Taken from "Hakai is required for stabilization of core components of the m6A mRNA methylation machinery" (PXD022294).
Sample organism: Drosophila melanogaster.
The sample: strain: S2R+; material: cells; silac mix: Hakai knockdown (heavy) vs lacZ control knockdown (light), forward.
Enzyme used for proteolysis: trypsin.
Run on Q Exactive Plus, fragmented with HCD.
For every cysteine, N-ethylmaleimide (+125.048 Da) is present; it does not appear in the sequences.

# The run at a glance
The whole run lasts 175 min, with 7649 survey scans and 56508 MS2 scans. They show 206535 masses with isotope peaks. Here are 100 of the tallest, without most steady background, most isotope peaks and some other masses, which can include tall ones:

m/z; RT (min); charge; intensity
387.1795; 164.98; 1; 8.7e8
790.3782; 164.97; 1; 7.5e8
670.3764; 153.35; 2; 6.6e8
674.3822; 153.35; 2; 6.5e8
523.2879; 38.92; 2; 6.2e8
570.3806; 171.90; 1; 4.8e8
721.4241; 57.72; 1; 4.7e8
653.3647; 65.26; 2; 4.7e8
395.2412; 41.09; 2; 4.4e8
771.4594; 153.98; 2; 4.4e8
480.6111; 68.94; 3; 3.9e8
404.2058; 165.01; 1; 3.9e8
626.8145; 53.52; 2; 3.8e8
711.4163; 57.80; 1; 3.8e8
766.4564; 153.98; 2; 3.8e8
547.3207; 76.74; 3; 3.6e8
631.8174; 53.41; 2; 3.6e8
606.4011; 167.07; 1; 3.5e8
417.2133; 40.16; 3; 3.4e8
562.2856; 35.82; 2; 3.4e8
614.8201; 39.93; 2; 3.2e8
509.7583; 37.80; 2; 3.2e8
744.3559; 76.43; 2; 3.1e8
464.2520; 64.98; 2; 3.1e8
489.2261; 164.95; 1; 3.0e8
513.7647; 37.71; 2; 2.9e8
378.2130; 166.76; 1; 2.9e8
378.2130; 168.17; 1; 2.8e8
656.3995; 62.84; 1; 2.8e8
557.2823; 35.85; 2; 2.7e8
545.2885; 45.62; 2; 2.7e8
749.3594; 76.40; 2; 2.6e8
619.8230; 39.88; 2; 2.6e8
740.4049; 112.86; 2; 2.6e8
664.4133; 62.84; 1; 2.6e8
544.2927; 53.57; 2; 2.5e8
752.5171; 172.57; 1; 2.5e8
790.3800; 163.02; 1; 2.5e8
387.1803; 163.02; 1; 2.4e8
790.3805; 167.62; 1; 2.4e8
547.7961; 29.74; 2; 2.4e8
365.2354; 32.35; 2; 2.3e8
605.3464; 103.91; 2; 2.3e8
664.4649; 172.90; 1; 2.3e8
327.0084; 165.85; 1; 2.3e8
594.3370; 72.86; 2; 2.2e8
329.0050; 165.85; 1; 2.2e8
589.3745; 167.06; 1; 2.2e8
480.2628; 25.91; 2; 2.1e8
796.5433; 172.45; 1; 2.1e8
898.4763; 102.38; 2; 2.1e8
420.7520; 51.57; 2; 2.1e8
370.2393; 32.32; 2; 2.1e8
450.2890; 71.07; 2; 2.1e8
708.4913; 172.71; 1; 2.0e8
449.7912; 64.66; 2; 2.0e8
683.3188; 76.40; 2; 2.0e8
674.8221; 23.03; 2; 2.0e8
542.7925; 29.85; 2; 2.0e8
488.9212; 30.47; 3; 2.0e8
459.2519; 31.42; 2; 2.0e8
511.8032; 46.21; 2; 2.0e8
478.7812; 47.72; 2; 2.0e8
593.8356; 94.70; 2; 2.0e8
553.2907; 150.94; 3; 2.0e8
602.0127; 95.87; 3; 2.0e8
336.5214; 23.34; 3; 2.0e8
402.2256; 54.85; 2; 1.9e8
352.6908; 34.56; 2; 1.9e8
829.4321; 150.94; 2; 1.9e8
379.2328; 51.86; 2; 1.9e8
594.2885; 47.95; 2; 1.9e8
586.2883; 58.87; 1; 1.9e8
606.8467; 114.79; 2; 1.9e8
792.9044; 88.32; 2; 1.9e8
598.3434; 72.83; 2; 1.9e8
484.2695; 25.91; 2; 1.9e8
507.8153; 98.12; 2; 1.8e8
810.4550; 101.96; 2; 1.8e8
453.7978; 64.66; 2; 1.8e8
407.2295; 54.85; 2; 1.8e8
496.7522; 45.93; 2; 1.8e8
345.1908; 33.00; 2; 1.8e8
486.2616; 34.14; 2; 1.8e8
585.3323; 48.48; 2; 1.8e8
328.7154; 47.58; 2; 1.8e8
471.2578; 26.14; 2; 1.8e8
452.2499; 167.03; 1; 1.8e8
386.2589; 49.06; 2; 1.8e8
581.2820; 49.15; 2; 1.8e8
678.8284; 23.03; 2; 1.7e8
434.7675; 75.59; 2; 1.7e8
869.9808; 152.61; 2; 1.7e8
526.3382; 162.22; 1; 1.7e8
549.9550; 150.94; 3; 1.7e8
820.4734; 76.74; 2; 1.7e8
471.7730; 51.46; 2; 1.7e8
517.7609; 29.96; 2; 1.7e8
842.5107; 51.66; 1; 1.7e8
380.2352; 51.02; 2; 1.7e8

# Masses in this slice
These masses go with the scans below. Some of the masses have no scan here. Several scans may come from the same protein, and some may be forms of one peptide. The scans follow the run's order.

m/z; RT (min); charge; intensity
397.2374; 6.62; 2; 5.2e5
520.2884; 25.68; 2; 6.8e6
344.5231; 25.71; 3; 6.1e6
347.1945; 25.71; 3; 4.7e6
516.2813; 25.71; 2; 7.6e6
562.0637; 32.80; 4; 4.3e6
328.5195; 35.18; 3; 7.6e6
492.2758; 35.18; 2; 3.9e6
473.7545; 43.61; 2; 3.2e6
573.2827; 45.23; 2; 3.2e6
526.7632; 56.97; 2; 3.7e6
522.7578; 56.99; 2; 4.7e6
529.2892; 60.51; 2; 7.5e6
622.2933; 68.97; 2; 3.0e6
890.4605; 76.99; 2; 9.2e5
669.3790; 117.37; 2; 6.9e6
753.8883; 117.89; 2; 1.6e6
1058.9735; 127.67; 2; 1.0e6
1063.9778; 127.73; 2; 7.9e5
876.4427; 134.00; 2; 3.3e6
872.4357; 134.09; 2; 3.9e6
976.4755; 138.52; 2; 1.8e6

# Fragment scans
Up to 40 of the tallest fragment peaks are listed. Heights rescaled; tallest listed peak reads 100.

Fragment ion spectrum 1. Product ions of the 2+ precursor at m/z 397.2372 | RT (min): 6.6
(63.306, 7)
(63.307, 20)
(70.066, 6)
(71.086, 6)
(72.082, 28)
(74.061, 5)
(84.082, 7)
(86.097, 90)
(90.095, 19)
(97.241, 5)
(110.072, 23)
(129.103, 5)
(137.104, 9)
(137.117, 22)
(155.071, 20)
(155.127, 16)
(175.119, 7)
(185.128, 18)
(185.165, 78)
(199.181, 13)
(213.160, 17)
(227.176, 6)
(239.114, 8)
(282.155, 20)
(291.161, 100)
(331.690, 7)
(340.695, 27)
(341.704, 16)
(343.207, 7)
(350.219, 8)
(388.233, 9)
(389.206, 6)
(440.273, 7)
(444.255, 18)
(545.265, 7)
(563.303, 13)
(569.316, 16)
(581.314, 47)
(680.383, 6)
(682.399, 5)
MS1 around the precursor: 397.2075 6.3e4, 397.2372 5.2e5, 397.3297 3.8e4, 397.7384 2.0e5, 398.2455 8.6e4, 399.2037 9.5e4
Proposed peptide: LVHTSTK[Label:13C(6)15N(2)], secure, 99%
Fragment matches:
  72.082 immonium V
  74.061 immonium T
  86.097 immonium L/I
  110.072 immonium H
  137.117 y1-H2O
  155.127 y1
  185.165 a2
  213.160 b2
  239.114 int HT
  282.155 y5-H2O++
  291.161 y5++
  331.690 y6-H2O++
  340.695 y6++
  343.207 y3
  350.219 b3
  388.233 precursor-H2O++
  444.255 y4
  563.303 y5-H2O
  581.314 y5
  680.383 y6

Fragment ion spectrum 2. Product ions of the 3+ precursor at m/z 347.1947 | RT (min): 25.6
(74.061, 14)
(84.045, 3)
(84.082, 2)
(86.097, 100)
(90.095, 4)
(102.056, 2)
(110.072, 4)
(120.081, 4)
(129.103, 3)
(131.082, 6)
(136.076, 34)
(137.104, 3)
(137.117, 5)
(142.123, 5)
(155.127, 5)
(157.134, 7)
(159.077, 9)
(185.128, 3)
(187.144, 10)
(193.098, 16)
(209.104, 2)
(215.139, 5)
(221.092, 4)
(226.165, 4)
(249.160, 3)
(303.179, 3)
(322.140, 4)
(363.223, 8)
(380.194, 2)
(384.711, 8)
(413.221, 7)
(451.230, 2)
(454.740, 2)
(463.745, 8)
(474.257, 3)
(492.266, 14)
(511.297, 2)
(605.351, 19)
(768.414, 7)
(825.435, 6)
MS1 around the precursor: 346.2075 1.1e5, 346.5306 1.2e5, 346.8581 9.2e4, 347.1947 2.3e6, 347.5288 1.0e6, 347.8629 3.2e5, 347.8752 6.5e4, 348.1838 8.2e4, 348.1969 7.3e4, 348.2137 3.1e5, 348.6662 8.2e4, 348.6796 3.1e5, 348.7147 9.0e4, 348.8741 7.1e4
Proposed peptide: ITGYIEHAK[Label:13C(6)15N(2)], secure, 99%
Fragment matches:
  74.061 immonium T
  84.045 immonium E-H2O
  86.097 immonium L/I
  102.056 immonium E
  110.072 immonium H
  131.082 int TG-CO
  136.076 immonium Y
  137.117 y1-H2O
  155.127 y1
  159.077 int TG
  187.144 a2
  193.098 int GY-CO
  209.104 int HA
  215.139 b2
  221.092 int GY
  226.165 y2
  303.179 y5++
  322.140 int TGY
  363.223 y3
  380.194 int IEH
  384.711 y6++
  413.221 y7++
  451.230 int IEHA
  454.740 y8-H2O++
  463.745 y8++
  474.257 y4-H2O
  492.266 y4
  605.351 y5
  768.414 y6
  825.435 y7

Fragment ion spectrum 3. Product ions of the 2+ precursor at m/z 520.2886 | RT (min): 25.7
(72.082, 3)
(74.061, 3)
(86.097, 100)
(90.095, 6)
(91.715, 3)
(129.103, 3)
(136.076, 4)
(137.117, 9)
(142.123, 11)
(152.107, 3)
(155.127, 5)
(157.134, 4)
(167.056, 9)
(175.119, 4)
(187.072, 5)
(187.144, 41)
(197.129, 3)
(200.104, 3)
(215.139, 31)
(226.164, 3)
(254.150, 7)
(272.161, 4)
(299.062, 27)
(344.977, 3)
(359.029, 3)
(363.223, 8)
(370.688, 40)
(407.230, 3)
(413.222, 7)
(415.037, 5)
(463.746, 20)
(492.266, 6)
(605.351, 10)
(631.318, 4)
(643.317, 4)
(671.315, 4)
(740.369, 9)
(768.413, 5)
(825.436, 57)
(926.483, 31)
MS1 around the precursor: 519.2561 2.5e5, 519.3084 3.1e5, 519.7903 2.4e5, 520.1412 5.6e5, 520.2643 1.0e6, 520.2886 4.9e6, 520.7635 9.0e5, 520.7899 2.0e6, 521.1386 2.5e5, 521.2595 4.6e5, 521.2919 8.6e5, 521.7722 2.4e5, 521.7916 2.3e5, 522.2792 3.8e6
The same neutral mass as scan 2, at another charge and at about the same time. Shared peaks include scan 2's y2, y3, y4, y5, y6, y7, y7++ and y8++.
Proposed peptide: ITGYIEHAK[Label:13C(6)15N(2)], secure, 99%
Fragment matches:
  74.061 immonium T
  86.097 immonium L/I
  136.076 immonium Y
  137.117 y1-H2O
  155.127 y1
  187.144 a2
  197.129 b2-H2O
  215.139 b2
  226.164 y2
  254.150 b3-H2O
  272.161 b3
  363.223 y3
  413.222 y7++
  463.746 y8++
  492.266 y4
  605.351 y5
  768.413 y6
  825.436 y7
  926.483 y8

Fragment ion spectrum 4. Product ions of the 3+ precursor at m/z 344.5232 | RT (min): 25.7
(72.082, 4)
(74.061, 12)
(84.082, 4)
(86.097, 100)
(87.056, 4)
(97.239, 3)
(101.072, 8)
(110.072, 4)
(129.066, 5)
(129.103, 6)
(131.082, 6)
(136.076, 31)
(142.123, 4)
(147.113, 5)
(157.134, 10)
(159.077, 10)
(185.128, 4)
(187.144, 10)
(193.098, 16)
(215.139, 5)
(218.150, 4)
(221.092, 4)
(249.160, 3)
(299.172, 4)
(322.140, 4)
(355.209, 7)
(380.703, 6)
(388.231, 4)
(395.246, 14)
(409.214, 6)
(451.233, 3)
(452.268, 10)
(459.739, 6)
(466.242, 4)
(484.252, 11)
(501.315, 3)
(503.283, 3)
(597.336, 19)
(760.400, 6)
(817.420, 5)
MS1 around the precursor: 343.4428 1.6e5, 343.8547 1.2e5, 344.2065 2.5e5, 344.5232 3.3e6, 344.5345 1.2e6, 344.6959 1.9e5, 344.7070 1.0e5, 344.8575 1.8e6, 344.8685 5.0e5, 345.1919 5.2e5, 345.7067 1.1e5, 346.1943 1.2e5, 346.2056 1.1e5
Against scan 2, this peptide measures about 8.01 Da lighter. Recurring here: scan 2's b2. Moved by the same mass: that scan's y1 to 147.113, y2 to 218.150, y3 to 355.209, y4 to 484.252, y5 to 597.336.
Proposed peptide: ITGYIEHAK, secure, 99%
Fragment matches:
  74.061 y1++
  84.082 immonium K-NH3
  86.097 immonium L/I
  110.072 immonium H
  129.103 y1-H2O
  131.082 int TG-CO
  136.076 immonium Y
  147.113 y1
  159.077 int TG
  187.144 a2
  193.098 int GY-CO
  215.139 b2
  218.150 y2
  221.092 int GY
  299.172 y5++
  322.140 int TGY
  355.209 y3
  380.703 y6++
  409.214 y7++
  451.233 int IEHA
  459.739 y8++
  466.242 y4-H2O
  484.252 y4
  597.336 y5
  760.400 y6
  817.420 y7

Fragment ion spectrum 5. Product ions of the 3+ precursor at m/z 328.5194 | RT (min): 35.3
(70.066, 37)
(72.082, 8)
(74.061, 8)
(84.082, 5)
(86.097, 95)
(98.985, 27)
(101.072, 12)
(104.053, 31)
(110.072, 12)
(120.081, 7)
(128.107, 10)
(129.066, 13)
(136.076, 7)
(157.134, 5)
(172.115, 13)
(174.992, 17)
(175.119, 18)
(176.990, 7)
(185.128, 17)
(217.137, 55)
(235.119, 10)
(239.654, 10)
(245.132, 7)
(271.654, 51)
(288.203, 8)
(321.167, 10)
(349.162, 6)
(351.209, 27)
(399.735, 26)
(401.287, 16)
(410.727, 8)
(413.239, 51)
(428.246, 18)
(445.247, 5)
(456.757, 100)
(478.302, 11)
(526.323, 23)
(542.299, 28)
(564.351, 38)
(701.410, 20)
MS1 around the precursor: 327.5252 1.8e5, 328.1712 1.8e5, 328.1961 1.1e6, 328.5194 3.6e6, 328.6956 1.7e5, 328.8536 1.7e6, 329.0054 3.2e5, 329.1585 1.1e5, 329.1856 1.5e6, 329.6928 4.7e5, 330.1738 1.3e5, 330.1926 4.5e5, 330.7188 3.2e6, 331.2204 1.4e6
Proposed peptide: AGGPHYILR, secure, 99%
Fragment matches:
  70.066 immonium P
  86.097 immonium L/I
  101.072 a2
  110.072 immonium H
  129.066 b2
  136.076 immonium Y
  175.119 y1
  235.119 int PH
  288.203 y2
  349.162 int GGPH
  351.209 y5++
  399.735 y6++
  401.287 y3
  428.246 y7++
  456.757 y8++
  564.351 y4
  701.410 y5

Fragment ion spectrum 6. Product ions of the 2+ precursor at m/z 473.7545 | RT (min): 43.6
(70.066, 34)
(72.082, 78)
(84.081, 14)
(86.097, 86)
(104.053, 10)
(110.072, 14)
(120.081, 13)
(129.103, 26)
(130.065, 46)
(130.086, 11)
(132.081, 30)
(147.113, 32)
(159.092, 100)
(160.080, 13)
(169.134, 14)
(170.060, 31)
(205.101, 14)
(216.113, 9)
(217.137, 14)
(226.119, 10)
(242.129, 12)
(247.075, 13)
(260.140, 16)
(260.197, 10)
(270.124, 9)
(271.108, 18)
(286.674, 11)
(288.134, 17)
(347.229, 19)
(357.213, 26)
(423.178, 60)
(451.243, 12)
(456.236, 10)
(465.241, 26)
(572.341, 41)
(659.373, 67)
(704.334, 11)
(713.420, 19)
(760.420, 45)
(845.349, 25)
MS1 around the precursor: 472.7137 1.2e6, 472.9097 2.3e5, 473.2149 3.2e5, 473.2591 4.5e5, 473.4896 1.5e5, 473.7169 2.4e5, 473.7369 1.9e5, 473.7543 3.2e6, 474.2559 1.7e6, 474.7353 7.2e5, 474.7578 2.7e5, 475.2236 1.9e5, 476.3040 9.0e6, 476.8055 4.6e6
Proposed peptide: WTSPQSIK, secure, 99%
Fragment matches:
  70.066 immonium P
  84.081 immonium K-NH3
  86.097 immonium L/I
  129.103 y1-H2O
  130.086 y1-NH3
  147.113 y1
  159.092 immonium W
  226.119 int PQ
  260.140 a2
  260.197 y2
  270.124 b2-H2O
  286.674 y5++
  288.134 b2
  347.229 y3
  465.241 precursor-NH3++
  572.341 y5
  659.373 y6
  760.420 y7

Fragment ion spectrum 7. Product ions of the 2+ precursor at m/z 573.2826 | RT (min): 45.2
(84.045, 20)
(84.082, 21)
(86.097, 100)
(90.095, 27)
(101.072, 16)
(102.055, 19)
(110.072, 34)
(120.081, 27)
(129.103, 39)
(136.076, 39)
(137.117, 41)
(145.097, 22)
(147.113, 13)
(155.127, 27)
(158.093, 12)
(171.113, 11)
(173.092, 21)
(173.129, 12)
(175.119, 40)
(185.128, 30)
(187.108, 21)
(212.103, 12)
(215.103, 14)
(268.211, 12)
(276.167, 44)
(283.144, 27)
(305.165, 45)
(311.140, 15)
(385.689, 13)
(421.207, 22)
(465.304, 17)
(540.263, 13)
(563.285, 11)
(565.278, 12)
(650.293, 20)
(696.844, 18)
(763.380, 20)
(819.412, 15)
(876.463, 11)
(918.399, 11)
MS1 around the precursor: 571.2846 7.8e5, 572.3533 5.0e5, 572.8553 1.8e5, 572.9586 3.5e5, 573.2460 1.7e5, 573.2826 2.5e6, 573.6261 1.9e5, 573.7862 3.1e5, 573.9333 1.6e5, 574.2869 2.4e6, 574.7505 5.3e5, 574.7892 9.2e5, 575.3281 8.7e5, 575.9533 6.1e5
Proposed peptide: unassigned

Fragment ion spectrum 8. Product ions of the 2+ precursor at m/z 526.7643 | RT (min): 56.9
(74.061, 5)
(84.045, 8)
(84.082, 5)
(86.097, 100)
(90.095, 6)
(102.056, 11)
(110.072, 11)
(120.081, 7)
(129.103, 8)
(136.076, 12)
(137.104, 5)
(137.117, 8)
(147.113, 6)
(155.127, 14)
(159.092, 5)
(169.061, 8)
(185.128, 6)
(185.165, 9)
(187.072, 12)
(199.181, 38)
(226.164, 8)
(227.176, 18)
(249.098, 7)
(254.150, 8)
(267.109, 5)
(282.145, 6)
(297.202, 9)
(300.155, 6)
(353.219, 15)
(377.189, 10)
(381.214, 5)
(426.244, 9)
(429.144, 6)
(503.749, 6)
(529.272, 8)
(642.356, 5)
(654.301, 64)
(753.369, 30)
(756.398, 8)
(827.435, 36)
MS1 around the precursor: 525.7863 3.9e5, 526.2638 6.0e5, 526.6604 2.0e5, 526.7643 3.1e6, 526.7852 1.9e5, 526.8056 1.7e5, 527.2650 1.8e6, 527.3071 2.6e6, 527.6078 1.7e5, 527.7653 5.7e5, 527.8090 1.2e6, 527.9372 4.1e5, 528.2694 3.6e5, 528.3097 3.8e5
Proposed peptide: EGLVCEAAK[Label:13C(6)15N(2)], secure, 99%
Fragment matches:
  84.045 immonium E-H2O
  86.097 immonium L/I
  102.056 a1
  137.117 y1-H2O
  155.127 y1
  169.061 b2-H2O
  187.072 b2
  226.164 y2
  282.145 b3-H2O
  297.202 y3
  300.155 b3
  377.189 y6++
  381.214 b4-H2O
  426.244 y4
  429.144 int CEA
  654.301 y5
  753.369 y6

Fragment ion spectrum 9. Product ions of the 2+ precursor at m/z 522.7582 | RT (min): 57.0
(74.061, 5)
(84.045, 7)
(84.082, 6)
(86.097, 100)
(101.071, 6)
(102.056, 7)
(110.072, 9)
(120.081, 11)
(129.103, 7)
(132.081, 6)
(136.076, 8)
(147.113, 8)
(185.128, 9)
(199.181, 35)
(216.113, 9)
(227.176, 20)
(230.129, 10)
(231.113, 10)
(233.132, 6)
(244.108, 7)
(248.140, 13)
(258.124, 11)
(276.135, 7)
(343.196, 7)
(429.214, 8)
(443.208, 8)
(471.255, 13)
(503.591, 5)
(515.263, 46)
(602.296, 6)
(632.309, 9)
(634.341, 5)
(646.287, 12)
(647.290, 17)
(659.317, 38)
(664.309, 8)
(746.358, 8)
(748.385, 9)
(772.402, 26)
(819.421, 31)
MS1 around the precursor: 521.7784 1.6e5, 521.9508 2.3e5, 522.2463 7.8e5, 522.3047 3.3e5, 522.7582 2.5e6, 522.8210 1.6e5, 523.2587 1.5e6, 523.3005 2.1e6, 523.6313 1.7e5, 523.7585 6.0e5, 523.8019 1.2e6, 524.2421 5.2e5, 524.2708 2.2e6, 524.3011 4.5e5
Proposed peptide: EGLVCEAAK, probable, 90%
Fragment matches:
  84.045 immonium E-H2O
  84.082 immonium K-NH3
  86.097 immonium L/I
  102.056 a1
  129.103 y1-H2O
  147.113 y1
  646.287 y5

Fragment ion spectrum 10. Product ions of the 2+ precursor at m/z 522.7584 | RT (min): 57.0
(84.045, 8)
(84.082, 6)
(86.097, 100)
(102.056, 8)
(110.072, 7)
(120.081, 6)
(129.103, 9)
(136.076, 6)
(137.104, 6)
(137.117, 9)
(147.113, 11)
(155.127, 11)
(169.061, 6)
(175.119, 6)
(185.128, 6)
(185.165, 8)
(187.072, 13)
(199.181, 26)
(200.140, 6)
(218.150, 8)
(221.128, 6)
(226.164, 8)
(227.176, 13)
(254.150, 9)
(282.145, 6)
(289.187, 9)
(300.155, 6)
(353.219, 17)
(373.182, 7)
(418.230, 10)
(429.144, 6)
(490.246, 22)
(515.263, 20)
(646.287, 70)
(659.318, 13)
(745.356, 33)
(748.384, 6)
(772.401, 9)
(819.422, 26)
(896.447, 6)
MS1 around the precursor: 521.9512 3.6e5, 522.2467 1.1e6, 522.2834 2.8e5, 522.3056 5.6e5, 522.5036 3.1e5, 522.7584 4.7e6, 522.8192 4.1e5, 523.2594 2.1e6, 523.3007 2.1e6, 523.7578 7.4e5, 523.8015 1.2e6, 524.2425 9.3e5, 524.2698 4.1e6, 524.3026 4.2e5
Compared with scan 8, the neutral mass is about 8.01 Da lighter. The peaks in common include that scan's b2 and b3. Shifted by that mass: that scan's y1 to 147.113, y2 to 218.150, y3 to 289.187, y4 to 418.230, y5 to 646.287.
Proposed peptide: EGLVCEAAK, secure, 99%
Fragment matches:
  84.045 immonium E-H2O
  84.082 immonium K-NH3
  86.097 immonium L/I
  102.056 a1
  129.103 y1-H2O
  147.113 y1
  169.061 b2-H2O
  187.072 b2
  200.140 y2-H2O
  218.150 y2
  282.145 b3-H2O
  289.187 y3
  300.155 b3
  373.182 y6++
  418.230 y4
  429.144 int CEA
  646.287 y5
  745.356 y6

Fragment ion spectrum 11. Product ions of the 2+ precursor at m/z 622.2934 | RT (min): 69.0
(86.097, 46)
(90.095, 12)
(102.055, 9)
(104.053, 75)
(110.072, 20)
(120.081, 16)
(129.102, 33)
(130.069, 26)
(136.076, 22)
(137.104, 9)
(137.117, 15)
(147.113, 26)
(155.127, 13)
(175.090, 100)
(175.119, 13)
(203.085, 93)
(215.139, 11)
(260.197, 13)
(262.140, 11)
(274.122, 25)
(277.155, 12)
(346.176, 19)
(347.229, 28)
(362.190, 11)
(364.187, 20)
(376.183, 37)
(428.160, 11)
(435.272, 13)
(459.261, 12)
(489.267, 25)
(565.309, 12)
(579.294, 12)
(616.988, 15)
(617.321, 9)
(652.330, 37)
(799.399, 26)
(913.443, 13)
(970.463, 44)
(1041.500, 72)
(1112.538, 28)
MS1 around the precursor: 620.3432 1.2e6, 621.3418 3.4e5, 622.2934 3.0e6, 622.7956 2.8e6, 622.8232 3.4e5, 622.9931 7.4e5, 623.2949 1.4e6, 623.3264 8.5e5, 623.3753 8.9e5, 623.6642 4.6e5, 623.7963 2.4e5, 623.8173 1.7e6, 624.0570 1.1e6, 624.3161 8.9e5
Proposed peptide: MAAGNFYINDK, secure, 99%
Fragment matches:
  86.097 immonium L/I
  104.053 immonium M
  120.081 immonium F
  129.102 y1-H2O
  136.076 immonium Y
  147.113 y1
  175.090 a2
  203.085 b2
  262.140 y2
  274.122 b3
  277.155 int YI
  376.183 y3
  428.160 b5-NH3
  489.267 y4
  652.330 y5
  799.399 y6
  913.443 y7
  970.463 y8
  1041.500 y9
  1112.538 y10

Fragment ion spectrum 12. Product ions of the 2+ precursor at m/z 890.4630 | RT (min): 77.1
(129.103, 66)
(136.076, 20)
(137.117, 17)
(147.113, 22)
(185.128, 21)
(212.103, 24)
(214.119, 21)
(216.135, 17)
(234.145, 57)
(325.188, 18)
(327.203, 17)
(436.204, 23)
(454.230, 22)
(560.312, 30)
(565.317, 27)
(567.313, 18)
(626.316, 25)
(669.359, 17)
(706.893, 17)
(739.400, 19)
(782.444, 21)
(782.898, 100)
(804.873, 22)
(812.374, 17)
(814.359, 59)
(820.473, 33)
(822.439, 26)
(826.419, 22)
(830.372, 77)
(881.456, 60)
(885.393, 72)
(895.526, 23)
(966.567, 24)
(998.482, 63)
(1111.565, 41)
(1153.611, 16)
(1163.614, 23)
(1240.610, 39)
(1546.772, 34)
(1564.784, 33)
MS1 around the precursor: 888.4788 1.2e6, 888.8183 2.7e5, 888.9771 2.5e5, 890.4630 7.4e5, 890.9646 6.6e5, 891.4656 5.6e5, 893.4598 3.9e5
Proposed peptide: KSPNLEILAGGTYSDSK, secure, 99%
Fragment matches:
  129.103 y1-H2O
  136.076 immonium Y
  147.113 y1
  185.128 int LA
  212.103 int PN
  216.135 b2
  234.145 y2
  325.188 int PNL
  436.204 y4
  454.230 int PNLE
  567.313 int PNLEI
  669.359 b6
  782.444 b7
  782.898 y15++
  814.359 y8
  826.419 y16++
  881.456 precursor-H2O++
  885.393 y9
  895.526 b8
  966.567 b9
  998.482 y10
  1111.565 y11
  1240.610 y12
  1546.772 b15
  1564.784 y15

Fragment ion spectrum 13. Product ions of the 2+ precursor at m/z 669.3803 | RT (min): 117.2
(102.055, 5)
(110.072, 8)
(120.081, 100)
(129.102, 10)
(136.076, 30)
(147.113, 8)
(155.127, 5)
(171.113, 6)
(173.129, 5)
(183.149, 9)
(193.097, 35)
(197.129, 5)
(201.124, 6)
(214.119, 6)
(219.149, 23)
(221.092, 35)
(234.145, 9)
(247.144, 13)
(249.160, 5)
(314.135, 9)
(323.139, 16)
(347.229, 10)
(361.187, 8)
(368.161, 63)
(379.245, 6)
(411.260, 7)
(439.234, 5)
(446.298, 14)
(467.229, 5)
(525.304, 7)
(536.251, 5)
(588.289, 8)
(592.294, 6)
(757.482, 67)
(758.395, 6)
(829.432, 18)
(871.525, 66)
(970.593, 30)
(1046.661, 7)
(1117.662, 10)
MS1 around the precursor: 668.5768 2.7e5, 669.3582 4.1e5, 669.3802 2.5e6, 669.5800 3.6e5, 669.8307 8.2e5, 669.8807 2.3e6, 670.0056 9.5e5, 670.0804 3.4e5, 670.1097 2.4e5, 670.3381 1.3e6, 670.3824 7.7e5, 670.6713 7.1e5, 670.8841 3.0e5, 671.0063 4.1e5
Proposed peptide: GYFVNPTIVLSK, secure, 99%
Fragment matches:
  120.081 immonium F
  129.102 y1-H2O
  136.076 immonium Y
  147.113 y1
  173.129 int LS-CO
  193.097 a2
  201.124 int LS
  214.119 int VN
  219.149 int FV-CO
  221.092 b2
  234.145 y2
  247.144 int FV
  347.229 y3
  361.187 int FVN
  368.161 b3
  379.245 y7++
  411.260 int PTIV
  439.234 a4
  446.298 y4
  467.229 b4
  757.482 y7
  871.525 y8
  970.593 y9
  1117.662 y10

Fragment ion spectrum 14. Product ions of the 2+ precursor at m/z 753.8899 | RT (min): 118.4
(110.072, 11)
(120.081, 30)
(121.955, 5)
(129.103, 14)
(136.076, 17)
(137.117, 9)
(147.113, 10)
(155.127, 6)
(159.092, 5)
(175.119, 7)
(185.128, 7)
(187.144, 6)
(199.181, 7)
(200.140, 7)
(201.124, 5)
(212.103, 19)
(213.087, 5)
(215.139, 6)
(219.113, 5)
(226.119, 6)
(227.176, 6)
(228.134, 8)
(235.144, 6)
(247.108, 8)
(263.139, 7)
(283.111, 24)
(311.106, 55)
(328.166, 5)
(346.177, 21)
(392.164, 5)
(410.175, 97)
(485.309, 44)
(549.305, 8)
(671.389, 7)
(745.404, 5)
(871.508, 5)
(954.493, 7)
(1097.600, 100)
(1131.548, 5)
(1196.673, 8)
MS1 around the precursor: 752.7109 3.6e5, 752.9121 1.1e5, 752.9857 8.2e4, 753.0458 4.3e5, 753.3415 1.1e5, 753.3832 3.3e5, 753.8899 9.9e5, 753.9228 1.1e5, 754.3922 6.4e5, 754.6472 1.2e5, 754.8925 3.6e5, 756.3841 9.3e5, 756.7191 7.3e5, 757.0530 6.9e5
Proposed peptide: M[Oxidation]YVPESLWPQIK, secure, 99%
Fragment matches:
  129.103 y1-H2O
  136.076 immonium Y
  147.113 y1
  159.092 immonium W
  201.124 int SL
  226.119 int PQ
  235.144 int YV-CO
  247.108 b2-CH4SO
  263.139 int YV
  283.111 a2
  311.106 b2
  346.177 b3-CH4SO
  392.164 b3-H2O
  410.175 b3
  485.309 y4
  549.305 y9++
  671.389 y5
  871.508 y7
  1097.600 y9
  1196.673 y10

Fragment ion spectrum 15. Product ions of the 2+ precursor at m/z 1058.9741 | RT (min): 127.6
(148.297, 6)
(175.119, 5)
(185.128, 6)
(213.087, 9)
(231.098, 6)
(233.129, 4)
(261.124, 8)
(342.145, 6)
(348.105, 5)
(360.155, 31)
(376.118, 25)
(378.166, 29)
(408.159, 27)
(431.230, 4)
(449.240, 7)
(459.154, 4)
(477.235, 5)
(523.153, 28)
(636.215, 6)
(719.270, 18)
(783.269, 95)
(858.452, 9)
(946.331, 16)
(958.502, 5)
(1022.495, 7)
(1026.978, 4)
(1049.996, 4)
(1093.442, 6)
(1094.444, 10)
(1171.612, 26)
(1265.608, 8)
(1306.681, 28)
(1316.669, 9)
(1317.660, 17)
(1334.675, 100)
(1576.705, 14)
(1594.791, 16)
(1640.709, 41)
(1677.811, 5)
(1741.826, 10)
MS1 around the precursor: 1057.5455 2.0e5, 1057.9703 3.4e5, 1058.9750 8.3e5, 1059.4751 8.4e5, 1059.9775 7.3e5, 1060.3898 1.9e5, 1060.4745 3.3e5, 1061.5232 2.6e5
Proposed peptide: ETFVPLRDVNYPYM[Oxidation]CE, secure, 99%
Fragment matches:
  213.087 b2-H2O
  231.098 b2
  233.129 int YP-CO
  261.124 int YP
  360.155 b3-H2O
  376.118 y2
  378.166 b3
  408.159 int PYM[Oxidation]
  449.240 a4
  459.154 y3-CH4SO
  477.235 b4
  523.153 y3
  636.215 int PYM[Oxidation]C
  719.270 y5-CH4SO
  783.269 y5
  946.331 y6
  958.502 b8
  1026.978 precursor-CH4SO++
  1171.612 b10
  1306.681 a11
  1316.669 b11-H2O
  1334.675 b11
  1576.705 y12-CH4SO
  1594.791 b13
  1640.709 y12
  1741.826 b14

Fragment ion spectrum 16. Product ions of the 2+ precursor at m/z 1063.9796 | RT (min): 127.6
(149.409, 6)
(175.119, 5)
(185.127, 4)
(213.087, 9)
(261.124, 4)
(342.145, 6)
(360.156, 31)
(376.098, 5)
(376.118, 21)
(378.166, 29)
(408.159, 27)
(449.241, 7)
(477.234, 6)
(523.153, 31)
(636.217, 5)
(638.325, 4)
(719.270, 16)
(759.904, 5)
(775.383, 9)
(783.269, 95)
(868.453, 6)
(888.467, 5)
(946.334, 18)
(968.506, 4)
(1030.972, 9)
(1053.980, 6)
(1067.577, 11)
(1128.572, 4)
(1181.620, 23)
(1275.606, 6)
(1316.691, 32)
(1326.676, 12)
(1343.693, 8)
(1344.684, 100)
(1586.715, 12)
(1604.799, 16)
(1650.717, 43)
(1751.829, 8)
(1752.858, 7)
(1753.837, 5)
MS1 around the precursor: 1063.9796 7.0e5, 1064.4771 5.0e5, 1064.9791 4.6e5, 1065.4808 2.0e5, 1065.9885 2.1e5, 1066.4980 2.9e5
Against scan 15, the neutral mass is about 10.01 Da heavier. Shared peaks include scan 15's b3, b4, y2, y3, y5 and y6. Shifted by that mass: that scan's b8 to 968.506, b10 to 1181.620, b11 to 1344.684, b13 to 1604.799, b14 to 1751.829.
Proposed peptide: ETFVPLR[Label:13C(6)15N(4)]DVNYPYM[Oxidation]CE, secure, 99%
Fragment matches:
  213.087 b2-H2O
  261.124 int YP
  360.156 b3-H2O
  376.098 int M[Oxidation]C
  376.118 y2
  378.166 b3
  408.159 int PYM[Oxidation]
  449.241 a4
  477.234 b4
  523.153 y3
  636.217 int PYM[Oxidation]C
  719.270 y5-CH4SO
  783.269 y5
  946.334 y6
  968.506 b8
  1067.577 b9
  1181.620 b10
  1316.691 a11
  1326.676 b11-H2O
  1344.684 b11
  1586.715 y12-CH4SO
  1604.799 b13
  1650.717 y12
  1751.829 b14

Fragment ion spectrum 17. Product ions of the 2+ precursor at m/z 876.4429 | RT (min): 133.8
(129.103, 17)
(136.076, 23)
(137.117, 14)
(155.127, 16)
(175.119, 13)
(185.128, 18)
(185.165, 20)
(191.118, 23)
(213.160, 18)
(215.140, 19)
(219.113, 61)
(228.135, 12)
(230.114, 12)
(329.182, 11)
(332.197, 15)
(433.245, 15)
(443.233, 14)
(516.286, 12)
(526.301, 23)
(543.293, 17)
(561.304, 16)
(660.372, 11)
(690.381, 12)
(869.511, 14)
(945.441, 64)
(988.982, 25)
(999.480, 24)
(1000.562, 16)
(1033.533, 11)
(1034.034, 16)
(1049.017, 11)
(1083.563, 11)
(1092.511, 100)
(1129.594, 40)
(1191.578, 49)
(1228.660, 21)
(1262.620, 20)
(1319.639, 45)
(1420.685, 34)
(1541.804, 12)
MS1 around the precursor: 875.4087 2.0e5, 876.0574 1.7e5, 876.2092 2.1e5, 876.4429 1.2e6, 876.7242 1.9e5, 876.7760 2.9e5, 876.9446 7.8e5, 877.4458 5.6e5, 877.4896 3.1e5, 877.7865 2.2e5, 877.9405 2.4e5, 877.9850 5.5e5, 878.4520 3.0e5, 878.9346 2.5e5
Proposed peptide: FALTGAVFGQDEDFVK[Label:13C(6)15N(2)], secure, 99%
Fragment matches:
  137.117 y1-H2O
  155.127 y1
  185.128 int AL
  191.118 a2
  215.140 int LT
  219.113 b2
  228.135 int GAV
  230.114 int TGA
  329.182 int TGAV
  332.197 b3
  433.245 b4
  516.286 y4
  543.293 b6-H2O
  561.304 b6
  660.372 b7
  945.441 y8
  1092.511 y9
  1191.578 y10
  1262.620 y11
  1319.639 y12
  1420.685 y13

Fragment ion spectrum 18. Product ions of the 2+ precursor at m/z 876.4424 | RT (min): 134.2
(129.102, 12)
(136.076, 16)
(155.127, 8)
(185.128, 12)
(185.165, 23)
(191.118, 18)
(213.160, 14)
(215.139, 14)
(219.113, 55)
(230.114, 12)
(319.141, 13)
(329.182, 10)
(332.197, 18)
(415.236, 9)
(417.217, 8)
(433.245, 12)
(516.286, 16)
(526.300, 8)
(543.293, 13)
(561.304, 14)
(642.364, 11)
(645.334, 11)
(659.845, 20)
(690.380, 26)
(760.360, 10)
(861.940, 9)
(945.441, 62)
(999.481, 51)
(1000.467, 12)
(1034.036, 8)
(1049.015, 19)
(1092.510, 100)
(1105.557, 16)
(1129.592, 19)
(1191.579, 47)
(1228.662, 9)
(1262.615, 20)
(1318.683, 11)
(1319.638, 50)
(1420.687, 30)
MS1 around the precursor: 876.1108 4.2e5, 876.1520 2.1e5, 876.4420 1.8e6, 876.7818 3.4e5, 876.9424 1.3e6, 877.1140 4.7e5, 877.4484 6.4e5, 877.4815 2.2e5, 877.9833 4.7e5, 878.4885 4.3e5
The same precursor as scan 17 and at about the same time. Shared peaks include scan 17's y1, y4, y8, y9, y10, y11, y12 and y13.
Proposed peptide: FALTGAVFGQDEDFVK[Label:13C(6)15N(2)], secure, 99%
Fragment matches:
  155.127 y1
  185.128 int AL
  191.118 a2
  215.139 int LT
  219.113 b2
  230.114 int TGA
  329.182 int TGAV
  332.197 b3
  415.236 b4-H2O
  433.245 b4
  516.286 y4
  543.293 b6-H2O
  561.304 b6
  642.364 b7-H2O
  645.334 y5
  760.360 y6
  945.441 y8
  1092.510 y9
  1191.579 y10
  1262.615 y11
  1319.638 y12
  1420.687 y13

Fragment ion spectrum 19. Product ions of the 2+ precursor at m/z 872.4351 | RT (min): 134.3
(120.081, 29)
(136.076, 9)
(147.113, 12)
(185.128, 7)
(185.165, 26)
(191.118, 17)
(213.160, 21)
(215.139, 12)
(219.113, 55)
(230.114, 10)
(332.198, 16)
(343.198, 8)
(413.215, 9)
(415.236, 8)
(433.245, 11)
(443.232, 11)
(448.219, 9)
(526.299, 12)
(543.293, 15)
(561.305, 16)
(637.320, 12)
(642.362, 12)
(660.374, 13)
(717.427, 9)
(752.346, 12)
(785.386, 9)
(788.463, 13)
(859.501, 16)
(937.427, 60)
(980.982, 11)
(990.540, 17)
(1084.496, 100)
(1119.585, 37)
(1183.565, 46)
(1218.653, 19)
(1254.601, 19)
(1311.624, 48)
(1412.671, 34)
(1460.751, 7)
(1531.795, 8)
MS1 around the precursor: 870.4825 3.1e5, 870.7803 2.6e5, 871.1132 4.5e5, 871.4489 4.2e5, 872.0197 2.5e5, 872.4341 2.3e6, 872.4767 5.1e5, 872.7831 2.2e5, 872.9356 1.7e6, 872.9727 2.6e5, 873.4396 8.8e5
Against scan 18, the neutral mass is about 8.01 Da lighter. The peaks in common include that scan's b2, b3, b4 and b6. Shifted by that mass: scan 18's y1 to 147.113, y5 to 637.320, y6 to 752.346, y8 to 937.427, y9 to 1084.496.
Proposed peptide: FALTGAVFGQDEDFVK, secure, 99%
Fragment matches:
  120.081 immonium F
  147.113 y1
  185.128 int AL
  191.118 a2
  215.139 int LT
  219.113 b2
  230.114 int TGA
  332.198 b3
  343.198 int ALTG
  415.236 b4-H2O
  433.245 b4
  543.293 b6-H2O
  561.305 b6
  637.320 y5
  642.362 b7-H2O
  660.374 b7
  752.346 y6
  937.427 y8
  1084.496 y9
  1183.565 y10
  1254.601 y11
  1311.624 y12
  1412.671 y13

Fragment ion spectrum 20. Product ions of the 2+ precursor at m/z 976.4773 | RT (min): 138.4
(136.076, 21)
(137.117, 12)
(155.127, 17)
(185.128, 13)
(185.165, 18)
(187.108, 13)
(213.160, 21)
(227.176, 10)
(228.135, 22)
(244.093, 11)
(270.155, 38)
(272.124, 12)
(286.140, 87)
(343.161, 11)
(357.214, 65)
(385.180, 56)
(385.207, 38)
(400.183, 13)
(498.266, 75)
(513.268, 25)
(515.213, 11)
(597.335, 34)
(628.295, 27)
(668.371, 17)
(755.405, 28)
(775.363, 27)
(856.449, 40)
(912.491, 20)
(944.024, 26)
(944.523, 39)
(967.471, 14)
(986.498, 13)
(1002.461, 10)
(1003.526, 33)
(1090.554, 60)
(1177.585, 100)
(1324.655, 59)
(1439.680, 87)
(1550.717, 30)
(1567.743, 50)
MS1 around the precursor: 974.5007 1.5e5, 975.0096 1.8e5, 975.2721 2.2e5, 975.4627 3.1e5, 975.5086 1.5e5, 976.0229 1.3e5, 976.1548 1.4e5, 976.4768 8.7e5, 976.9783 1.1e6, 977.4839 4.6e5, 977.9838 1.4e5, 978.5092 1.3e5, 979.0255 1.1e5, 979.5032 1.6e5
Proposed peptide: IGDVQDFSSFTSAVIDDK[Label:13C(6)15N(2)], secure, 99%
Fragment matches:
  137.117 y1-H2O
  155.127 y1
  185.165 int VI-CO
  213.160 int VI
  228.135 int VQ
  244.093 int QD
  270.155 y2
  272.124 int GDV
  286.140 b3
  343.161 int DVQ
  357.214 a4
  385.180 y3
  385.207 b4
  400.183 int GDVQ
  498.266 y4
  513.268 b5
  597.335 y5
  628.295 b6
  668.371 y6
  755.405 y7
  775.363 b7
  856.449 y8
  967.471 precursor-H2O++
  986.498 y9-NH3
  1003.526 y9
  1090.554 y10
  1177.585 y11
  1324.655 y12
  1439.680 y13

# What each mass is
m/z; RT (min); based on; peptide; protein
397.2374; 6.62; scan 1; LVHTSTK[Label:13C(6)15N(2)]; P5CDh1
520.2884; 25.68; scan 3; ITGYIEHAK[Label:13C(6)15N(2)]; P5CDh1
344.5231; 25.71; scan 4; ITGYIEHAK; P5CDh1
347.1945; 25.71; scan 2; ITGYIEHAK[Label:13C(6)15N(2)]; P5CDh1
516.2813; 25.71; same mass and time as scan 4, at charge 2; ITGYIEHAK; P5CDh1
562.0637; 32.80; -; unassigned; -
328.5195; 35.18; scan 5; AGGPHYILR; P5CDh1
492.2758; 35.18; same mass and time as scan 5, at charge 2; AGGPHYILR; P5CDh1
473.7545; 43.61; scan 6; WTSPQSIK; P5CDh1
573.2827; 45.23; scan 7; unassigned; -
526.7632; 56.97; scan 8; EGLVCEAAK[Label:13C(6)15N(2)]; P5CDh1
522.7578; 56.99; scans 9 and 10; EGLVCEAAK; P5CDh1
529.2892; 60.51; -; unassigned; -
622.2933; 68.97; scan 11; MAAGNFYINDK; P5CDh1
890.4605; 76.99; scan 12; KSPNLEILAGGTYSDSK; P5CDh1
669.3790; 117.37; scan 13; GYFVNPTIVLSK; P5CDh1
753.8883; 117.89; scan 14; M[Oxidation]YVPESLWPQIK; P5CDh1
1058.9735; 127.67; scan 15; ETFVPLRDVNYPYM[Oxidation]CE; P5CDh1
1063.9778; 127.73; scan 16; ETFVPLR[Label:13C(6)15N(4)]DVNYPYM[Oxidation]CE; P5CDh1
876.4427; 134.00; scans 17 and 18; FALTGAVFGQDEDFVK[Label:13C(6)15N(2)]; P5CDh1
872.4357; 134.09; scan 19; FALTGAVFGQDEDFVK; P5CDh1
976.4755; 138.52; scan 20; IGDVQDFSSFTSAVIDDK[Label:13C(6)15N(2)]; P5CDh1

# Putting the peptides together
- Scans 1, 2, 3, 4, 5, 6, 8, 9, 10, 11, 12, 13, 14, 15, 16, 17, 18, 19 and 20: 12 peptides of Multifunctional fusion protein (P5CDh1, Q8T3P0). These scans cover residues 365-385, 388-405, 410-447, 479-501, 509-519 and 542-574 of its 574 residues.